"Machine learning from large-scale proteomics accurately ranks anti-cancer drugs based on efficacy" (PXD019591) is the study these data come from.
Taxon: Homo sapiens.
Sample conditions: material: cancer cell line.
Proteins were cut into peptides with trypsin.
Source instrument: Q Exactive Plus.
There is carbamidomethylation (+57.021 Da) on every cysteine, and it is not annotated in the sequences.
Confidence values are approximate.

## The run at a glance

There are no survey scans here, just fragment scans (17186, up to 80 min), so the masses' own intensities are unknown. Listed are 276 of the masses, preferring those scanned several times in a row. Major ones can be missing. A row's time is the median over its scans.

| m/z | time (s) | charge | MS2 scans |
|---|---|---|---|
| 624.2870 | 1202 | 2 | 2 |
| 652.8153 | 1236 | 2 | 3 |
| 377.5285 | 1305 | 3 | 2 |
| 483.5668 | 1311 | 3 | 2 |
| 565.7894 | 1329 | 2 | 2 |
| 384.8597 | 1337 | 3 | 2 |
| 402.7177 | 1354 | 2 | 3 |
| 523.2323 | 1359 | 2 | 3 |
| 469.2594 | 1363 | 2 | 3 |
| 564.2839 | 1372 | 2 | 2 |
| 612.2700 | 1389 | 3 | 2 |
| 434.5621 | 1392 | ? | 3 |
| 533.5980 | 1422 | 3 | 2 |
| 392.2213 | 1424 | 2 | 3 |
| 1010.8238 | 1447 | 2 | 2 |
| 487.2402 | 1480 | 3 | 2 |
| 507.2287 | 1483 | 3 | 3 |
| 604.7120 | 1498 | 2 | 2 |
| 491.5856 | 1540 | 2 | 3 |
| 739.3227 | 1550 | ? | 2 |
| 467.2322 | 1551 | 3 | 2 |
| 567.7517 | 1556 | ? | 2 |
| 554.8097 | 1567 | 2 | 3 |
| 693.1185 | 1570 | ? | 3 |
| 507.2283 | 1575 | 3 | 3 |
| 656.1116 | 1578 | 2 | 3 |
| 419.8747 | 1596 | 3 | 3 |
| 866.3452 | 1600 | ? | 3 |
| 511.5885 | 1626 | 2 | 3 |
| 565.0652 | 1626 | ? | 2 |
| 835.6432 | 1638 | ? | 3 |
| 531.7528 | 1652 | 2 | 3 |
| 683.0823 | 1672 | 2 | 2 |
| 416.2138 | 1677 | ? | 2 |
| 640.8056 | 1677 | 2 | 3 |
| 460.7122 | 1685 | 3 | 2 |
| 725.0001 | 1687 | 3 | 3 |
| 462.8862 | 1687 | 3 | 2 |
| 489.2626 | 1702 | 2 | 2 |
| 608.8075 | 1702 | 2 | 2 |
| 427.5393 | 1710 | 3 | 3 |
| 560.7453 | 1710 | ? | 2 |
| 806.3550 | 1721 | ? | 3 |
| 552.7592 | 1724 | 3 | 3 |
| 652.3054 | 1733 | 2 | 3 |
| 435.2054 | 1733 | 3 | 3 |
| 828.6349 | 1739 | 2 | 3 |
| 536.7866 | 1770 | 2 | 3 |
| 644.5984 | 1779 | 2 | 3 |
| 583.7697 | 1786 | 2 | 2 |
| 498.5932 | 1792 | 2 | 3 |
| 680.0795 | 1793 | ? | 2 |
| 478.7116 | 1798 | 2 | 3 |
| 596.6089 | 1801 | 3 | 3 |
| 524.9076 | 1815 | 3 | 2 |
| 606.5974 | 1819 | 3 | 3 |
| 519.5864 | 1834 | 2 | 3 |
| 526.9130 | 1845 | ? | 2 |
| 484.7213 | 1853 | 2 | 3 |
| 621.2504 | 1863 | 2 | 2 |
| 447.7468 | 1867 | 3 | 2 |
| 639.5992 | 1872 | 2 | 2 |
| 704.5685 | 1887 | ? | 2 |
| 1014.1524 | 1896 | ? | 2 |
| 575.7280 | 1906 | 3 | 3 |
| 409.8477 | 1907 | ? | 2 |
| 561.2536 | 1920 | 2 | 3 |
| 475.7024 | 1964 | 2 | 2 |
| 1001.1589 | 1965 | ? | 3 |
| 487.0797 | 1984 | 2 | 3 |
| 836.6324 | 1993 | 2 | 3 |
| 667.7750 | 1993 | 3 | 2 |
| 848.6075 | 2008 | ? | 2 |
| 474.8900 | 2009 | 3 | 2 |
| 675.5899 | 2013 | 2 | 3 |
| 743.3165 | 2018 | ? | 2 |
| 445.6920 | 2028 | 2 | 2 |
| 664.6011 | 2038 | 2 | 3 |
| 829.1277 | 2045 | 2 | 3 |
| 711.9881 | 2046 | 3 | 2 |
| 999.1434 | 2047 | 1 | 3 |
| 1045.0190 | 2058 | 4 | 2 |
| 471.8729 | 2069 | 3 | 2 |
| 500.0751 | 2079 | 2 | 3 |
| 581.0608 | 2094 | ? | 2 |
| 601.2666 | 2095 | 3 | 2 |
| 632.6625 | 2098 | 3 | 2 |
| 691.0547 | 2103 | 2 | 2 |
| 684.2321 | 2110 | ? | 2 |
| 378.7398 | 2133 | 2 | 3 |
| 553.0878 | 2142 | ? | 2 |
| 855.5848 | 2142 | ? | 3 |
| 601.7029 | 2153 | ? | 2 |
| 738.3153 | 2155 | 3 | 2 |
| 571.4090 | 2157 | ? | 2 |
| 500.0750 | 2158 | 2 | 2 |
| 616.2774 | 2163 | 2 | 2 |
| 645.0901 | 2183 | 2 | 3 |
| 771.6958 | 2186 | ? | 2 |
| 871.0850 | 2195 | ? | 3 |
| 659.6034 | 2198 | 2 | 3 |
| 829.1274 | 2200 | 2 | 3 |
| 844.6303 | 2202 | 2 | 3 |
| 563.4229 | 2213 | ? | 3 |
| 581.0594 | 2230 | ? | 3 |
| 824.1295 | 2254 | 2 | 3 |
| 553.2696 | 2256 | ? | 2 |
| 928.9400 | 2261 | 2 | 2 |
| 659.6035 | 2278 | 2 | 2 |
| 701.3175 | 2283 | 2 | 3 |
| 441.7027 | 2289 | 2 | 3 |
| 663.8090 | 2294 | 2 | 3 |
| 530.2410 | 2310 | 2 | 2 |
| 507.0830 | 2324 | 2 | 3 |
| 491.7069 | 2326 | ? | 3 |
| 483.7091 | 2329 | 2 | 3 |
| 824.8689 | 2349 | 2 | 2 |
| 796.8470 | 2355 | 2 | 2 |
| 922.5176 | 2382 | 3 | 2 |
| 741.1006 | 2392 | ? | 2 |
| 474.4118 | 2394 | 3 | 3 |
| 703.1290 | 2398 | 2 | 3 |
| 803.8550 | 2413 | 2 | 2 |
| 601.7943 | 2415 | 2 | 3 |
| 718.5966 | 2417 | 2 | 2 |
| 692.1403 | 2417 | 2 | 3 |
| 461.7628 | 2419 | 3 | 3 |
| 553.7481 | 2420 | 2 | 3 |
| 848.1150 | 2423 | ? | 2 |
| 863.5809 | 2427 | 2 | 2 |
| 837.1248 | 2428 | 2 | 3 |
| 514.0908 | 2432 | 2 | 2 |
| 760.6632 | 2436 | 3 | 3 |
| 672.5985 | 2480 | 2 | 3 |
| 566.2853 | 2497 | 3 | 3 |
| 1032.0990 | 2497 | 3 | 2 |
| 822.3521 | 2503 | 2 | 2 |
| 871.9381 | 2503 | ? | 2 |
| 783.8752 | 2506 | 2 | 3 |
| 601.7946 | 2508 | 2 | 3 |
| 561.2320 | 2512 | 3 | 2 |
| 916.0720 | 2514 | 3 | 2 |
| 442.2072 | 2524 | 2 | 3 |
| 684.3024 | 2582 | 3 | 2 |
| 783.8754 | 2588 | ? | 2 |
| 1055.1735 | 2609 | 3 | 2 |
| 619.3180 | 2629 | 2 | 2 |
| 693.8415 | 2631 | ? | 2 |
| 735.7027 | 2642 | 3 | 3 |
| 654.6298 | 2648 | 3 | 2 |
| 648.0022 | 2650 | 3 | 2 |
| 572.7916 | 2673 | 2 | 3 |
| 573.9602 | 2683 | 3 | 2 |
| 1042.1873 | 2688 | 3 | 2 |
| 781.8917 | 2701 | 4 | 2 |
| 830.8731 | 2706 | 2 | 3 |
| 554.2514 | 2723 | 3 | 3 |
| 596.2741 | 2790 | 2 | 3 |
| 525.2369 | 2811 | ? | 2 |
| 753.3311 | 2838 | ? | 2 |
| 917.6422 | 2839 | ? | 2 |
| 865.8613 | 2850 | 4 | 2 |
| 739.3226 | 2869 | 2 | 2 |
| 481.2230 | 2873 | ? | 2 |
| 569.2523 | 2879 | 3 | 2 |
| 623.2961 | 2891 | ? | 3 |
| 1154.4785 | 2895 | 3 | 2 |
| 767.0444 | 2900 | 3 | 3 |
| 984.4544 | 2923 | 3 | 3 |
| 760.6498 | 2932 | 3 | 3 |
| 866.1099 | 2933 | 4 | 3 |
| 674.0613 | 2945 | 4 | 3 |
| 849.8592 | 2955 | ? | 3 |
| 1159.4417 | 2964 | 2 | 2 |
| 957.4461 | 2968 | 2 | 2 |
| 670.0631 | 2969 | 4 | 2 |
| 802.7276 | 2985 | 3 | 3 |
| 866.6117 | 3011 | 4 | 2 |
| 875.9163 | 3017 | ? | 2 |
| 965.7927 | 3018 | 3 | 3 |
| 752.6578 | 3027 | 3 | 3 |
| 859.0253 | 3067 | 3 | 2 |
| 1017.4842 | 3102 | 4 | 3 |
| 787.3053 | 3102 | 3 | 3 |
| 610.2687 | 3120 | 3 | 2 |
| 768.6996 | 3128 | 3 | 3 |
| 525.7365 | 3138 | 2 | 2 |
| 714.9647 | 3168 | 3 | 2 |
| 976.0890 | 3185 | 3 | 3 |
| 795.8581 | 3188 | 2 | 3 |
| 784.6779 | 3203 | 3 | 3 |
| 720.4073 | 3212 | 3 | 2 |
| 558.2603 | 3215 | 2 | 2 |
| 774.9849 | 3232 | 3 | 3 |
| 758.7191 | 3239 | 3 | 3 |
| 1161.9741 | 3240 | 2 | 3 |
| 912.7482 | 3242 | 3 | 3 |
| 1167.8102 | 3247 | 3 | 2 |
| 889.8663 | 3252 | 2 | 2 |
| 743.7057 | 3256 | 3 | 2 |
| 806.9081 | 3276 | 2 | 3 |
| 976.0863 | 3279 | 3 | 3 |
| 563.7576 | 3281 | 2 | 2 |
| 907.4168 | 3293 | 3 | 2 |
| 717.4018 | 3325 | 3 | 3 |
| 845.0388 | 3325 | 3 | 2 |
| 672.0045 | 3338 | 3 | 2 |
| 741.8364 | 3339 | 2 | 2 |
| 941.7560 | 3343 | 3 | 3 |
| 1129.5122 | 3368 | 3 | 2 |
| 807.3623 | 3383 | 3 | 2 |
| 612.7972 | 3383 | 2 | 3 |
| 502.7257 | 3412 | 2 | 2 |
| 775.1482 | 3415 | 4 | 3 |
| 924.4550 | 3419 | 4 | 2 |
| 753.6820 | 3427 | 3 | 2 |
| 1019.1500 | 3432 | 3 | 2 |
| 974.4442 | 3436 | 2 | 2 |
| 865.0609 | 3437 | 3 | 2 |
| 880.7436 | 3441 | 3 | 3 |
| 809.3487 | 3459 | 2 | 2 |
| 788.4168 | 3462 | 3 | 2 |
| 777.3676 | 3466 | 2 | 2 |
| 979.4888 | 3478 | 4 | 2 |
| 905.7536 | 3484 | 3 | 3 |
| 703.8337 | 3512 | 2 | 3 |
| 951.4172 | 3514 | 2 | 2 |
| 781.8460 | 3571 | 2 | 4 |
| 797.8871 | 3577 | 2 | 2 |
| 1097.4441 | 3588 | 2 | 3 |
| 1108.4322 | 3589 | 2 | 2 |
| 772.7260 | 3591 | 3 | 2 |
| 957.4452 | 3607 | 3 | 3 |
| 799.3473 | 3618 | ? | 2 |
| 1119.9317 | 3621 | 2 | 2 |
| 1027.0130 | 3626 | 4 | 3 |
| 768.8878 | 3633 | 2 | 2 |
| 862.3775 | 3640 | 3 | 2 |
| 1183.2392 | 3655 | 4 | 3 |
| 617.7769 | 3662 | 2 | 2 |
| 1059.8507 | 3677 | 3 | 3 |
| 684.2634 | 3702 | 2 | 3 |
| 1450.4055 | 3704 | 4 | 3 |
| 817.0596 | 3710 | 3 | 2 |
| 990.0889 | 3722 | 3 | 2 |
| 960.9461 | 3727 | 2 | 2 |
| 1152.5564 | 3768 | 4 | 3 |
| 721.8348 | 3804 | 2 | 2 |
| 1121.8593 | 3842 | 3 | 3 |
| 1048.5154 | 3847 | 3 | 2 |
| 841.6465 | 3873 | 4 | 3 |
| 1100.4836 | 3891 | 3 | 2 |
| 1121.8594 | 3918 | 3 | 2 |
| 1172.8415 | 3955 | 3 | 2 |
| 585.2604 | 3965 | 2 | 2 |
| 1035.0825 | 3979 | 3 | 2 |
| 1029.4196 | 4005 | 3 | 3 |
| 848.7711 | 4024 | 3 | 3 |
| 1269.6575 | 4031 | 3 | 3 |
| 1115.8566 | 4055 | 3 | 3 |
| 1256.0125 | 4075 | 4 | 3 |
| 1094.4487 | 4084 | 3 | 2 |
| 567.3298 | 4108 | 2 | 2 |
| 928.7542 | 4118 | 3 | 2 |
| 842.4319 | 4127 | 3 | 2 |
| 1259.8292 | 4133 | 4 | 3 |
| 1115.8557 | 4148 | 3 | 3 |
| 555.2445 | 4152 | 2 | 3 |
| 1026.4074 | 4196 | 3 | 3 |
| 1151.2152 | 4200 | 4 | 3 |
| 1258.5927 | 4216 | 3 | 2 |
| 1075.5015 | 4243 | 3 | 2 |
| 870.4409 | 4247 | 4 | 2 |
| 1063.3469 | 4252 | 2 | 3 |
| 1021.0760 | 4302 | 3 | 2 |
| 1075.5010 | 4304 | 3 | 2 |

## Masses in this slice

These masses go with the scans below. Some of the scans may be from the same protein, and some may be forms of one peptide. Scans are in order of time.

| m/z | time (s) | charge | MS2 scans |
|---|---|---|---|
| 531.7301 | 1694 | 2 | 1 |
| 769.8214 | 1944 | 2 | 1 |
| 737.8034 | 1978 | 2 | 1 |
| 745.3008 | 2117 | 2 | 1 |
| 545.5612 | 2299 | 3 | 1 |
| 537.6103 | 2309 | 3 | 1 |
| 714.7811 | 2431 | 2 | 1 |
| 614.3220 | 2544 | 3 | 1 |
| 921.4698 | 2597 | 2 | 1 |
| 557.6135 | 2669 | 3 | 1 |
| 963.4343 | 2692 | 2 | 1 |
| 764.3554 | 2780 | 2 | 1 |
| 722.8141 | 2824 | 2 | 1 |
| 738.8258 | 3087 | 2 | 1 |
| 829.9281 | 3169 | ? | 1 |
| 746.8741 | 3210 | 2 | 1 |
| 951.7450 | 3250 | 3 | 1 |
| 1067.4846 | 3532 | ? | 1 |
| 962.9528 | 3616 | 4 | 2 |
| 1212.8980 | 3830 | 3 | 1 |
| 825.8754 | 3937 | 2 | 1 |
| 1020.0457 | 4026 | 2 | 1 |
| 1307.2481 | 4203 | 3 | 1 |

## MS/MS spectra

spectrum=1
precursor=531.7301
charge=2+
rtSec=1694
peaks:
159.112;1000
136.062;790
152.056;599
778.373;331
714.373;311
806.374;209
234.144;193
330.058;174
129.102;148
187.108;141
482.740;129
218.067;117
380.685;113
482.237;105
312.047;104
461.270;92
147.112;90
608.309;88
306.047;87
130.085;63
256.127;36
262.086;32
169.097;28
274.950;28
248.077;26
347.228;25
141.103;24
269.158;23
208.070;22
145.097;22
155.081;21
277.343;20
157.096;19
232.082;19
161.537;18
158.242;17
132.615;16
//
Explained peaks: {"147.112": "y1+ +K", "234.144": "y2+ +S", "347.228": "y3+ +L", "461.270": "y4+ +N", "608.309": "y5+ +M[Oxidation]", "187.108": "b2+ +SV", "129.102": "y1-H2O+", "130.085": "y1-NH3+", "778.373": "y7-H3PO4+", "169.097": "b2-H2O+", "256.127": "b3-H3PO4+", "159.112": "a2+", "482.740": "parent-H3PO4++", "262.086": "M[Oxidation]N internal"}
Peptide call: SVS[Phospho]TM[Oxidation]NLSK
Confidence in the match: probable, 95%

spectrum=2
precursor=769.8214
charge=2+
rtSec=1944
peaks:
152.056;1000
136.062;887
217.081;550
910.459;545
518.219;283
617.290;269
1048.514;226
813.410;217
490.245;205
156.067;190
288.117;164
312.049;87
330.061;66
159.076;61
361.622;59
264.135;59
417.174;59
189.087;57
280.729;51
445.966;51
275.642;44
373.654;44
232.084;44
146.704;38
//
Explained peaks: {"417.174": "y4+", "518.219": "y5+ +T", "617.290": "y6+ +V", "813.410": "y8+ +PV", "910.459": "y9+ +P", "217.081": "b2+ +SE", "288.117": "b3+ +A", "490.245": "y10-H3PO4++", "189.087": "a2+", "159.076": "AS internal"}
Peptide call: SEASSS[Phospho]PPVVTSSSH
Confidence in the match: probable, 90%

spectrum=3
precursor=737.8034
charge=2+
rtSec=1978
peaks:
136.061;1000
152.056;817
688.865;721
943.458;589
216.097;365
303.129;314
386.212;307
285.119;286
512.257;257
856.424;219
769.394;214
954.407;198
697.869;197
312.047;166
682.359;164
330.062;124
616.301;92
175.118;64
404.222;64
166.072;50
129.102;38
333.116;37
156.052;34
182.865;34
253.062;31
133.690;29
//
Explained peaks: {"175.118": "y1+ +R", "386.212": "y3+ +PN", "954.407": "y9+", "216.097": "b2+ +TN", "303.129": "b3+ +S", "512.257": "y5-H3PO4+", "682.359": "y7-H3PO4+", "769.394": "y8-H3PO4+", "856.424": "y9-H3PO4+", "943.458": "y10-H3PO4+", "285.119": "b3-H2O+"}
Peptide call: TNSMSSSGLGS[Phospho]PNR
Confidence in the match: confident, 99%

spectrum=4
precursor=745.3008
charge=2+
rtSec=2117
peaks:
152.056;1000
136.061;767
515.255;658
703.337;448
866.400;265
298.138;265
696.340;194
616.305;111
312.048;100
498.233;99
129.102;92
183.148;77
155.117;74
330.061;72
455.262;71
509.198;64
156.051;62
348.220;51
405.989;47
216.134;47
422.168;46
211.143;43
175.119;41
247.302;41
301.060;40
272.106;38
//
Explained peaks: {"175.119": "y1+ +R", "515.255": "y4+ +PNE", "616.305": "y5+ +T", "703.337": "y6+ +S", "866.400": "y7+ +Y", "498.233": "y4-NH3+", "298.138": "b3-H3PO4+"}
Peptide call: S[Phospho]LDNNYSTPNER
Confidence in the match: confident, 99%

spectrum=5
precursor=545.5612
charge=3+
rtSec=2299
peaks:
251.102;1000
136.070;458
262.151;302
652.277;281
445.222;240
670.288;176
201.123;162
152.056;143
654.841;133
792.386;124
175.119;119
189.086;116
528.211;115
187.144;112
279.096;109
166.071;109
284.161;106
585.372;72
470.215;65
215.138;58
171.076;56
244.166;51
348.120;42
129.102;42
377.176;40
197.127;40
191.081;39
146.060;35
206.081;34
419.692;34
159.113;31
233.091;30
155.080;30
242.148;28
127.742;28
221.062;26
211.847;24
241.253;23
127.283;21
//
Explained peaks: {"175.119": "y1+ +R", "262.151": "y2+ +S", "377.176": "y3+ +D", "528.211": "y9++", "279.096": "b2+ +DY", "670.288": "y6-H3PO4+", "348.120": "b3-H2O+", "251.102": "a2+", "171.076": "ST-H2O internal", "187.144": "TL-CO internal", "189.086": "ST internal", "197.127": "TL-H2O internal", "215.138": "TL internal"}
Peptide call: DYSTLTSVSS[Phospho]HDSR
Confidence in the match: possible, 45%
Could also be: DYSTLTSVS[Phospho]SHDSR, possible, 40%; other, unlikely, 15%
Same sequence; the site is what is uncertain.

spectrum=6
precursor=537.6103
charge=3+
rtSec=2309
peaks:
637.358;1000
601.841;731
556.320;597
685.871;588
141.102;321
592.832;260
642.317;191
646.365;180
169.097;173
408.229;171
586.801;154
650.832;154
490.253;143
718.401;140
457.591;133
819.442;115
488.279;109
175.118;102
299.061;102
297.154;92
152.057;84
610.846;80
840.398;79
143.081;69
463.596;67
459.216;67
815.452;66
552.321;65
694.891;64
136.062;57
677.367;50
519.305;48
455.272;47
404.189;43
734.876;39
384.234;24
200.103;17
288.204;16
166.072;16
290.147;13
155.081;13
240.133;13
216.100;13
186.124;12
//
Explained peaks: {"175.118": "y1+ +R", "288.204": "y2+ +I", "556.320": "y5+ +PGN", "459.216": "y8++ +PPS[Phospho]", "586.801": "y10++ +VR", "650.832": "y11++ +Q", "734.876": "y13++ +PA", "490.253": "y13+++", "143.081": "b2+ +AA", "240.133": "b3+ +P", "384.234": "y3-H2O+", "819.442": "y8-H3PO4+", "488.279": "y9-H3PO4++", "601.841": "y11-H3PO4++", "642.317": "y11-NH3++", "637.358": "y12-H3PO4++", "677.367": "b7-NH3+", "141.102": "AP-CO internal", "155.081": "PG internal", "169.097": "AP internal", "200.103": "AQ internal", "297.154": "PAQ internal", "455.272": "AQVR internal", "552.321": "PAQVR internal"}
Peptide call: AAPAQVRPPS[Phospho]PGNIR
Confidence in the match: confident, 99%

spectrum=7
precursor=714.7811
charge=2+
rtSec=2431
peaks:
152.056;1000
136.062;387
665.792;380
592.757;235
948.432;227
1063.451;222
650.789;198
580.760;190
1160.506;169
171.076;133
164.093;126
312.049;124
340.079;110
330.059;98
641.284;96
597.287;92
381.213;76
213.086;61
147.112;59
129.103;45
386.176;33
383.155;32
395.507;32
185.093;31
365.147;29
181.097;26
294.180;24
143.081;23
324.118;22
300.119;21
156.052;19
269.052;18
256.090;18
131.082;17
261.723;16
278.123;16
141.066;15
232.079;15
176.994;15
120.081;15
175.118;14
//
Explained peaks: {"147.112": "y1+ +K", "294.180": "y2+ +F", "381.213": "y3+ +S", "597.287": "y5+ +SE", "948.432": "y8+ +STY", "1063.451": "y9+ +D", "1160.506": "y10+ +P", "580.760": "y10++", "269.052": "b2+ +S[Phospho]T", "129.103": "y1-H2O+", "171.076": "b2-H3PO4+", "383.155": "b4-H3PO4+", "665.792": "parent-H3PO4++", "300.119": "PDS internal", "120.081": "F immonium"}
Peptide call: S[Phospho]TPDSTYSESFK
Confidence in the match: possible, 60%
Could also be: ST[Phospho]PDSTYSESFK, possible, 40%
Same sequence; the site is what is uncertain.

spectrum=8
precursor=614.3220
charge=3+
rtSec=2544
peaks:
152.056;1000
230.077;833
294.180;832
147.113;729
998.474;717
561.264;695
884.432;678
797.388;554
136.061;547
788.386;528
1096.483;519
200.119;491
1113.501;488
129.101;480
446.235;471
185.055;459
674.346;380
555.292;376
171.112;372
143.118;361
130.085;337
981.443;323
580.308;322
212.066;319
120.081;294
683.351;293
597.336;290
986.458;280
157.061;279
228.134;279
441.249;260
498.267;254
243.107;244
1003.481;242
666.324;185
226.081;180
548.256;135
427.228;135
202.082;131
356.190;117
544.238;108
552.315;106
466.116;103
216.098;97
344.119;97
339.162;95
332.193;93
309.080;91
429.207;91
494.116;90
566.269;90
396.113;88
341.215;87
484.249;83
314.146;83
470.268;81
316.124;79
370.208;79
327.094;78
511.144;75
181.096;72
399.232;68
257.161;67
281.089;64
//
Explained peaks: {"147.113": "y1+ +K", "332.193": "y3+ +GQ", "446.235": "y4+ +N", "561.264": "y5+ +D", "674.346": "y6+ +I", "788.386": "y7+ +N", "1003.481": "y9+ +NT", "566.269": "y10++ +Q", "171.112": "b2+ +VA", "370.208": "b4+ +AQ", "484.249": "b5+ +N", "597.336": "b6+ +L", "129.101": "y1-H2O+", "130.085": "y1-NH3+", "257.161": "y2-H2O+", "429.207": "y4-NH3+", "544.238": "y5-NH3+", "986.458": "y9-NH3+", "580.308": "b6-NH3+", "143.118": "a2+", "314.146": "AQN internal", "341.215": "NLI internal", "356.190": "QNL internal", "427.228": "AQNL internal"}
Peptide call: VAAQNLIQNTNIDNGQK
Confidence in the match: confident, 99%

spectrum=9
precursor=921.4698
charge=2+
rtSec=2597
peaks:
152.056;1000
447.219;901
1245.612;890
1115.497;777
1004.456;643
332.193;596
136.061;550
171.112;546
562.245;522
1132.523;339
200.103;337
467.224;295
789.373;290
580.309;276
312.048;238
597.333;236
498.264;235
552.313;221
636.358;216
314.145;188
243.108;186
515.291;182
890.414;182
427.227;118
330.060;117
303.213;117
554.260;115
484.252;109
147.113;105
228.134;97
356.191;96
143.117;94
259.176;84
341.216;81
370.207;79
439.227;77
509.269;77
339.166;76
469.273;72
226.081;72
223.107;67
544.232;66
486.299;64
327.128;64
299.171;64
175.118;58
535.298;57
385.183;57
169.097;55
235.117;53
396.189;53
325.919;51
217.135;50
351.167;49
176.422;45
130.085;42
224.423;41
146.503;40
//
Relative to scan 8, the neutral mass is about 0.98 Da heavier. Shared peaks include that scan's b2+, b4+, b5+, b6+, y1+ and y3+. Moved by the same mass: scan 8's y4+ to 447.219, y5+ to 562.245, y7+ to 789.373, y9+ to 1004.456.
Explained peaks: {"147.113": "y1+ +K", "332.193": "y3+ +GQ", "447.219": "y4+ +N[Deamidated]", "562.245": "y5+ +D", "789.373": "y7+ +NI", "890.414": "y8+ +T", "1004.456": "y9+ +N", "1132.523": "y10+ +Q", "1245.612": "y11+ +I", "171.112": "b2+ +VA", "370.207": "b4+ +AQ", "484.252": "b5+ +N", "597.333": "b6+ +L", "130.085": "y1-NH3+", "544.232": "y5-H2O+", "1115.497": "y10-NH3+", "467.224": "b5-NH3+", "580.309": "b6-NH3+", "143.117": "a2+", "200.103": "AQ internal", "228.134": "NL internal", "243.108": "QN internal", "314.145": "AQN internal", "341.216": "NLI internal", "356.191": "QNL internal", "385.183": "AAQN internal", "427.227": "AQNL internal", "469.273": "QNLI internal"}
Peptide call: VAAQNLIQNTNIDN[Deamidated]GQK
Confidence in the match: confident, 99%

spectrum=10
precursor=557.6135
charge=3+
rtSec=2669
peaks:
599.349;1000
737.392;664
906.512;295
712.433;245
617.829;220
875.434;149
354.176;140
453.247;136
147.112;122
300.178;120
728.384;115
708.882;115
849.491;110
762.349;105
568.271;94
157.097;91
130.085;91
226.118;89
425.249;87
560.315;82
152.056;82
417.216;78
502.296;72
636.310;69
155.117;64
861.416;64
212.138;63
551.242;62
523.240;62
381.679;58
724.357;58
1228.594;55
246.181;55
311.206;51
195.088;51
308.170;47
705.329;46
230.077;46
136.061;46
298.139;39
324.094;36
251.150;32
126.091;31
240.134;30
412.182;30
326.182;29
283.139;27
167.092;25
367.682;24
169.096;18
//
Explained peaks: {"147.112": "y1+ +K", "246.181": "y2+ +V", "502.296": "y6+", "599.349": "y7+ +P", "300.178": "y7++", "712.433": "y8+ +L", "849.491": "y9+ +H", "425.249": "y9++", "906.512": "y10+ +G", "560.315": "y12++ +NV", "617.829": "y13++ +D", "157.097": "b2+ +VG", "324.094": "b3+ +S[Phospho]", "130.085": "y1-NH3+", "708.882": "y15-H3PO4++", "737.392": "y16-H3PO4++", "226.118": "b3-H3PO4+", "568.271": "b6-H3PO4+", "724.357": "b8-H3PO4+", "861.416": "b9-H3PO4+", "167.092": "GH-CO internal", "169.096": "PA internal", "195.088": "GH internal", "230.077": "DN internal", "251.150": "HL internal", "283.139": "PAGG internal", "308.170": "GHL internal", "354.176": "PAGGA internal", "453.247": "PAGGAV internal"}
Peptide call: VGS[Phospho]LDNVGHLPAGGAVK
Confidence in the match: confident, 99%

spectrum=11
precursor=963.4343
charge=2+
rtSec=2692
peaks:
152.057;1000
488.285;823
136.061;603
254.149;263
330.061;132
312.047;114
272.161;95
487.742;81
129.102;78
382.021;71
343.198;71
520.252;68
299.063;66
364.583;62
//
Explained peaks: {"488.285": "y4+", "272.161": "b3+ +ASI", "343.198": "b4+ +A", "129.102": "y1-H2O+", "254.149": "b3-H2O+"}
Peptide call: ASIANSDGPTAGSQT[Phospho]PPFK
Confidence in the match: unlikely, 30%
Could also be: ASIANSDGPTAGS[Phospho]QTPPFK, unlikely, 15%; ASIANSDGPT[Phospho]AGSQTPPFK, unlikely, 5%; ASIANS[Phospho]DGPTAGSQTPPFK, unlikely, 5%; other, possible, 45%
Same sequence; the site is what is uncertain.

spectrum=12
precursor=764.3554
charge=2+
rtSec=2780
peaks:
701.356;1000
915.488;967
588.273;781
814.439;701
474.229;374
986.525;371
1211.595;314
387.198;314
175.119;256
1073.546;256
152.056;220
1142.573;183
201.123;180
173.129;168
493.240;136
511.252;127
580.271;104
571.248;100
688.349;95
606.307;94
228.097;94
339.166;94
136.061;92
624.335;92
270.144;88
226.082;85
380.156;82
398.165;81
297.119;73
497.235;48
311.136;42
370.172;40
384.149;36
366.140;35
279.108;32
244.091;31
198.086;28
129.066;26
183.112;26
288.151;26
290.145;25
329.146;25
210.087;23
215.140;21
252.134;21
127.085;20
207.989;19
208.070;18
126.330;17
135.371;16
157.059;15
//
Explained peaks: {"175.119": "y1+ +R", "290.145": "y2+ +D", "387.198": "y3+ +P", "474.229": "y4+ +S", "588.273": "y5+ +N", "701.356": "y6+ +L", "814.439": "y7+ +L", "915.488": "y8+ +T", "986.525": "y9+ +A", "1073.546": "y10+ +S", "201.123": "b2+ +LS", "288.151": "b3+ +S", "370.172": "y3-NH3+", "571.248": "y5-NH3+", "1142.573": "y11-H3PO4+", "183.112": "b2-H2O+", "270.144": "b3-H2O+", "173.129": "a2+", "215.140": "TL internal"}
Peptide call: LSSS[Phospho]SATLLNSPDR
Confidence in the match: likely, 80%
Could also be: LSS[Phospho]SSATLLNSPDR, unlikely, 15%
Same sequence; the site is what is uncertain.

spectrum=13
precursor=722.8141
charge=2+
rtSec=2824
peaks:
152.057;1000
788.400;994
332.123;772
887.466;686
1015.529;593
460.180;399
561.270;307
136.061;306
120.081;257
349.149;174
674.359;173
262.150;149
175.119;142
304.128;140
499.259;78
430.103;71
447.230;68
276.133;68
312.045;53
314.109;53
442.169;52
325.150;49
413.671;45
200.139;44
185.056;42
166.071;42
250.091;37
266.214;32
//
Explained peaks: {"175.119": "y1+ +R", "262.150": "y2+ +S", "447.230": "y4+ +NA", "561.270": "y5+ +N", "674.359": "y6+ +L", "788.400": "y7+ +N", "887.466": "y8+ +V", "1015.529": "y9+ +Q", "430.103": "b3+ +S[Phospho]DF", "499.259": "y9-H2O++", "185.056": "b2-H3PO4+", "332.123": "b3-H3PO4+", "460.180": "b4-H3PO4+", "276.133": "FQ internal", "120.081": "F immonium"}
Peptide call: S[Phospho]DFQVNLNNASR
Confidence in the match: confident, 99%

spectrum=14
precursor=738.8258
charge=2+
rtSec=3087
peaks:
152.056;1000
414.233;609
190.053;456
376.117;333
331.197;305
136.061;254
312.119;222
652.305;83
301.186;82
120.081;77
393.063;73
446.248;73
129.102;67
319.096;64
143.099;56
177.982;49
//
Explained peaks: {"331.197": "y3+ +PSK", "190.053": "b1+ +[Acetyl]-M[Oxidation]", "319.096": "b2+ +E", "376.117": "b3+ +G", "129.102": "y1-H2O+", "414.233": "y4-H3PO4+", "312.119": "b3-CH4SO+", "120.081": "F immonium"}
Peptide call: [Acetyl]-M[Oxidation]EGISNFKT[Phospho]PSK
Confidence in the match: probable, 85%
Could also be: other, unlikely, 15%

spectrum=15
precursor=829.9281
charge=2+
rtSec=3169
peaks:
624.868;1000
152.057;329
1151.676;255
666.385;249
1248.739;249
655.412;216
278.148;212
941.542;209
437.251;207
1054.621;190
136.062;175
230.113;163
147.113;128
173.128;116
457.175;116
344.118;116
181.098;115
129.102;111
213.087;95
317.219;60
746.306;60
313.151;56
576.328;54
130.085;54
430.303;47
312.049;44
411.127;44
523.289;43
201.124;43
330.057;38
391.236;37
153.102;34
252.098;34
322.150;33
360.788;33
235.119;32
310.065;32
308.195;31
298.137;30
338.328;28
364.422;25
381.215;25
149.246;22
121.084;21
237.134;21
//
Explained peaks: {"147.113": "y1+ +K", "317.219": "y3+ +GL", "430.303": "y4+ +L", "655.412": "y6+ +PQ", "941.542": "y9+ +GQT", "1054.621": "y10+ +L", "1151.676": "y11+ +P", "1248.739": "y12+ +P", "624.868": "y12++", "230.113": "b2+ +TQ", "411.127": "b3+ +T[Phospho]", "129.102": "y1-H2O+", "130.085": "y1-NH3+", "666.385": "y13-H3PO4++", "213.087": "b2-NH3+", "313.151": "b3-H3PO4+", "308.195": "PPL internal"}
Peptide call: TQT[Phospho]PPLGQTPQLGLK
Confidence in the match: confident, 99%

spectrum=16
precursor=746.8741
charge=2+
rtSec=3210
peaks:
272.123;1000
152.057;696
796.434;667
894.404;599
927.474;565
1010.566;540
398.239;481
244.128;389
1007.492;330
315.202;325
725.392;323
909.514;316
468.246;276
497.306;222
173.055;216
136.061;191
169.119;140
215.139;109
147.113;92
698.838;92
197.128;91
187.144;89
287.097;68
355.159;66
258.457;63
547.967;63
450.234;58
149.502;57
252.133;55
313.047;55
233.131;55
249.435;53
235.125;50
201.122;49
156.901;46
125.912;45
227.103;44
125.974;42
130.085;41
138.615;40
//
Explained peaks: {"147.113": "y1+ +K", "315.202": "y3+ +PA", "894.404": "y8+", "1007.492": "y9+ +L", "173.055": "b2+ +DG", "272.123": "b3+ +V", "130.085": "y1-NH3+", "201.122": "y2-NH3+", "398.239": "y4-H3PO4+", "497.306": "y5-H3PO4+", "725.392": "y7-H3PO4+", "796.434": "y8-H3PO4+", "909.514": "y9-H3PO4+", "1010.566": "y10-H3PO4+", "468.246": "b5-H2O+", "244.128": "a3+", "187.144": "LT-CO internal", "197.128": "LT-H2O internal", "215.139": "LT internal"}
Peptide call: DGVLTLANNVT[Phospho]PAK
Confidence in the match: confident, 99%

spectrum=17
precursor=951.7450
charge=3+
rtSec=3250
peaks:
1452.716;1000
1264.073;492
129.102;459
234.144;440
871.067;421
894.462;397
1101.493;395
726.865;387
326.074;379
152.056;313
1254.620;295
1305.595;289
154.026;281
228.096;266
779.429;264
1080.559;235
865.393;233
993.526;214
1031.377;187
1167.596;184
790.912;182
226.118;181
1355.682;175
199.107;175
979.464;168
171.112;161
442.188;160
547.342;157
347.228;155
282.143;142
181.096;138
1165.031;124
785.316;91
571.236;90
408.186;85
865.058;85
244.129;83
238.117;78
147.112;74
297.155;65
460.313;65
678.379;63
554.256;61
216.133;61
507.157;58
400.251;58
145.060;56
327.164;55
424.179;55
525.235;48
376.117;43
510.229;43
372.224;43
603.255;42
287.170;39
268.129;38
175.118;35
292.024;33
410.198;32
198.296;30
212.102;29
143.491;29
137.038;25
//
Explained peaks: {"147.112": "y1+ +K", "234.144": "y2+ +S", "347.228": "y3+ +L", "460.313": "y4+ +L", "547.342": "y5+ +S", "678.379": "y6+ +M", "779.429": "y7+ +T", "894.462": "y8+ +D", "993.526": "y9+ +V", "1080.559": "y10+ +S", "1167.596": "y11+ +S", "1254.620": "y12+ +S", "1355.682": "y13+ +T", "1452.716": "y14+ +P", "726.865": "y14++", "790.912": "y15++ +K", "979.464": "y18++ +MMD", "1101.493": "y20++ +DE", "145.060": "b2+ +SG", "326.074": "b3+ +T[Phospho]", "129.102": "y1-H2O+", "216.133": "y2-H2O+", "228.096": "b3-H3PO4+", "554.256": "b6-H3PO4+", "171.112": "PT-CO internal", "181.096": "PT-H2O internal", "199.107": "PT internal", "244.129": "DK internal", "327.164": "PTQ internal", "376.117": "DEM internal", "507.157": "DEMM internal", "571.236": "PTQDE internal"}
Peptide call: SGT[Phospho]PTQDEMMDKPTSSSVDTMSLLSK
Confidence in the match: probable, 95%

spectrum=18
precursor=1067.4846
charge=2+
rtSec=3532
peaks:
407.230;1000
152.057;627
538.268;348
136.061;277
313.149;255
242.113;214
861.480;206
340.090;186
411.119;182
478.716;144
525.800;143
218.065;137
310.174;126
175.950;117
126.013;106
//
Explained peaks: {"310.174": "y2+ +YK", "407.230": "y3+ +P", "538.268": "y4+ +M", "861.480": "y7+ +PII", "340.090": "b3+ +S[Phospho]TA", "242.113": "b3-H3PO4+", "313.149": "b4-H3PO4+"}
Peptide call: S[Phospho]TAALSGEAASCSPIIMPYK
Confidence in the match: possible, 40%
Could also be: ST[Phospho]AALSGEAASCSPIIMPYK, possible, 40%; STAALSGEAASCS[Phospho]PIIMPYK, unlikely, 5%; other, unlikely, 15%
Same sequence; the site is what is uncertain.

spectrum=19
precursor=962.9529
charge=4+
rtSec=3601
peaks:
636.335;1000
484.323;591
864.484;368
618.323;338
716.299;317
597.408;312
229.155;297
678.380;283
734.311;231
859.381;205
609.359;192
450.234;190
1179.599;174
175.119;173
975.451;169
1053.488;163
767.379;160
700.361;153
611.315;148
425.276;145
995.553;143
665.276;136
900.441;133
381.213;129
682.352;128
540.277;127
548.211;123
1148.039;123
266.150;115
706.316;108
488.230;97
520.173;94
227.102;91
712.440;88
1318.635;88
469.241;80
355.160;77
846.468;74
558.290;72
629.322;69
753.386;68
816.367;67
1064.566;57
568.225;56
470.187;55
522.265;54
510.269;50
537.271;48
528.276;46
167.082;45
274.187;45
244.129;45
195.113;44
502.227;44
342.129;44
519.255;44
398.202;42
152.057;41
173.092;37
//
Explained peaks: {"175.119": "y1+ +R", "274.187": "y2+ +V", "484.323": "y4+ +PL", "597.408": "y5+ +L", "712.440": "y6+ +D", "995.553": "y9+ +GPE", "816.367": "y14++", "173.092": "b2+ +TA", "244.129": "b3+ +A", "558.290": "b7+", "629.322": "b8+ +A", "700.361": "b9+ +A", "900.441": "b11+ +AE", "1064.566": "y10-H3PO4+", "1179.599": "y11-H3PO4+", "767.379": "y14-H3PO4++", "1148.039": "y21-H3PO4++", "398.202": "b5-H2O+", "469.241": "b6-H2O+", "540.277": "b7-H2O+", "611.315": "b8-H2O+", "682.352": "b9-H2O+", "753.386": "b10-H2O+", "266.150": "PPA internal", "342.129": "EDP internal", "355.160": "PEQ internal", "470.187": "DPEQ internal", "568.225": "PPEED internal", "665.276": "PPPEED internal"}
Peptide call: TAATAAAAAAEPPAPPPPPPPEEDPEQDS[Phospho]GPEDLPLVR
Confidence in the match: probable, 90%

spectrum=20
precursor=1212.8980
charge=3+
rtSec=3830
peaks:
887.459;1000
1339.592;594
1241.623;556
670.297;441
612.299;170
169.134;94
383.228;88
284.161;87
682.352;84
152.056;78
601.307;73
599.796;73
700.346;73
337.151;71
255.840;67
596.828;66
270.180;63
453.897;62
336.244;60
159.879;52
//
Explained peaks: {"887.459": "y9+", "1339.592": "y13+", "670.297": "y13++", "270.180": "b3+ +VGL", "700.346": "b7+", "1241.623": "y13-H3PO4+", "284.161": "SPV internal", "383.228": "SPVV internal"}
Peptide call: VGLVEDSPSTAGDGDDSPVVSLTVPSTS[Phospho]PPSSSGLSR
Confidence in the match: possible, 50%
Could also be: VGLVEDSPSTAGDGDDSPVVSLTVPS[Phospho]TSPPSSSGLSR, unlikely, 5%; other, possible, 45%
Same sequence; the site is what is uncertain.

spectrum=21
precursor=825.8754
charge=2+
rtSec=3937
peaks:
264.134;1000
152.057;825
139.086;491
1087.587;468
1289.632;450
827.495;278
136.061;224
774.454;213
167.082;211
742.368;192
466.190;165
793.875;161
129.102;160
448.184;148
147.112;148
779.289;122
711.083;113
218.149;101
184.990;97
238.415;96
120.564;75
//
Explained peaks: {"147.112": "y1+ +K", "218.149": "y2+ +A", "774.454": "y7+", "1087.587": "y10+ +PTD", "1289.632": "y12+ +DS", "742.368": "y14++ +PP", "129.102": "y1-H2O+", "167.082": "b2-H3PO4+", "264.134": "b3-H3PO4+", "466.190": "b5-H3PO4+"}
Peptide call: S[Phospho]PPDSPTDALMQLAK
Confidence in the match: confident, 99%

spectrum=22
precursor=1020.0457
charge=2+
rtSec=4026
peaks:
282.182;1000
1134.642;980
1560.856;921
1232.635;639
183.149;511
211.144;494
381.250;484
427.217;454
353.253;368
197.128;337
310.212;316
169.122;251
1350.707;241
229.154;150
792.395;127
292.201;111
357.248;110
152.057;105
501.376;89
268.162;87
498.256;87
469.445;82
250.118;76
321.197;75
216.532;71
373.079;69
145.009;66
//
Explained peaks: -
Peptide call: no confident match

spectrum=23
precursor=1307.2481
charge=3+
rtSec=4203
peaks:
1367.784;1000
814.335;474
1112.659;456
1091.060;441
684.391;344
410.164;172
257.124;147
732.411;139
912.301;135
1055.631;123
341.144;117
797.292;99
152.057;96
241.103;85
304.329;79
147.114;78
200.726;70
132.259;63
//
Explained peaks: {"147.114": "y1+ +K", "732.411": "y6+", "1055.631": "y9+ +PLL", "1112.659": "y10+ +G", "1367.784": "y13+ +PSA", "684.391": "y13++", "1091.060": "y21-H3PO4++", "257.124": "QQ internal", "341.144": "PQD internal"}
Peptide call: TFQQIQEEEDDDYPGSYS[Phospho]PQDPSAGPLLTEELIK
Confidence in the match: possible, 50%
Could also be: TFQQIQEEEDDDYPGS[Phospho]YSPQDPSAGPLLTEELIK, unlikely, 10%; other, possible, 40%
Same sequence; the site is what is uncertain.

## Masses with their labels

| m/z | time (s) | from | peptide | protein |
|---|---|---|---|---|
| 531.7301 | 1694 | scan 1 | SVS[Phospho]TM[Oxidation]NLSK | MAP7 |
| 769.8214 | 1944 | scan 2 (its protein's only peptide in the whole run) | SEASSS[Phospho]PPVVTSSSH | SOX2 (rests on one peptide) |
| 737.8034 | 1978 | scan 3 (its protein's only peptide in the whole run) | TNSMSSSGLGS[Phospho]PNR | CNOT2 (rests on one peptide) |
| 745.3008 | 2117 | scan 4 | S[Phospho]LDNNYSTPNER | CTNND1 |
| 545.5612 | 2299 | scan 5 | DYSTLTSVSS[Phospho]HDSR (site uncertain) | ITGB4 |
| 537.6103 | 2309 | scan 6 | AAPAQVRPPS[Phospho]PGNIR | MAP7 |
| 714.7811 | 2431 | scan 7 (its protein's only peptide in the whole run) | S[Phospho]TPDSTYSESFK (site uncertain) | GRHL2 (rests on one peptide) |
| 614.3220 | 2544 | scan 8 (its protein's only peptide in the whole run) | VAAQNLIQNTNIDNGQK | MED29 (rests on one peptide) |
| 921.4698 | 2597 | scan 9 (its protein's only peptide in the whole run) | VAAQNLIQNTNIDN[Deamidated]GQK | MED29 (rests on one peptide) |
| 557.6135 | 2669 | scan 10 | VGS[Phospho]LDNVGHLPAGGAVK | MAP4 |
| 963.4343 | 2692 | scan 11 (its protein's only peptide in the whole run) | ASIANSDGPTAGSQT[Phospho]PPFK (only a guess) | PHACTR2, if the peptide is right (rests on one peptide) |
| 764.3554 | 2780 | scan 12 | LSSS[Phospho]SATLLNSPDR (site uncertain) | MAP7 |
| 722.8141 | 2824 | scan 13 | S[Phospho]DFQVNLNNASR | CTNND1 |
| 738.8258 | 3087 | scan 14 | [Acetyl]-M[Oxidation]EGISNFKT[Phospho]PSK | PBK |
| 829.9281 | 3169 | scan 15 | TQT[Phospho]PPLGQTPQLGLK | EIF4G2 |
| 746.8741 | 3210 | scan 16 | DGVLTLANNVT[Phospho]PAK | MAP4 |
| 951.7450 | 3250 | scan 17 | SGT[Phospho]PTQDEMMDKPTSSSVDTMSLLSK | RPRD2 |
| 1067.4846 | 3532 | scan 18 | S[Phospho]TAALSGEAASCSPIIMPYK (site uncertain) | MAP7 |
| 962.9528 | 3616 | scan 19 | TAATAAAAAAEPPAPPPPPPPEEDPEQDS[Phospho]GPEDLPLVR | RB1 |
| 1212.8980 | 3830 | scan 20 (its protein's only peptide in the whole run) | VGLVEDSPSTAGDGDDSPVVSLTVPSTS[Phospho]PPSSSGLSR (only a guess) | PACS1, if the peptide is right (rests on one peptide) |
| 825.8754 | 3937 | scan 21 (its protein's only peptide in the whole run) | S[Phospho]PPDSPTDALMQLAK | TLN1 (rests on one peptide) |
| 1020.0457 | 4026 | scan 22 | no label | - |
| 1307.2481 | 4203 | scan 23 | TFQQIQEEEDDDYPGSYS[Phospho]PQDPSAGPLLTEELIK (uncertain) | RPRD1B, if the peptide is right |

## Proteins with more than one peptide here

- Scans 1, 6, 12 and 18: 4 peptides of Ensconsin (MAP7, Q14244). These scans cover residues 181-189, 199-212, 242-261 and 356-370 of its 749 residues.
- Scans 4 and 13: 2 peptides of Catenin delta-1 (CTNND1, O60716). These scans cover residues 847-858 and 899-910 of its 968 residues.
- Scans 10 and 16: 2 peptides of Microtubule-associated protein 4 (MAP4, P27816). These scans cover residues 561-574 and 1071-1087 of its 1152 residues.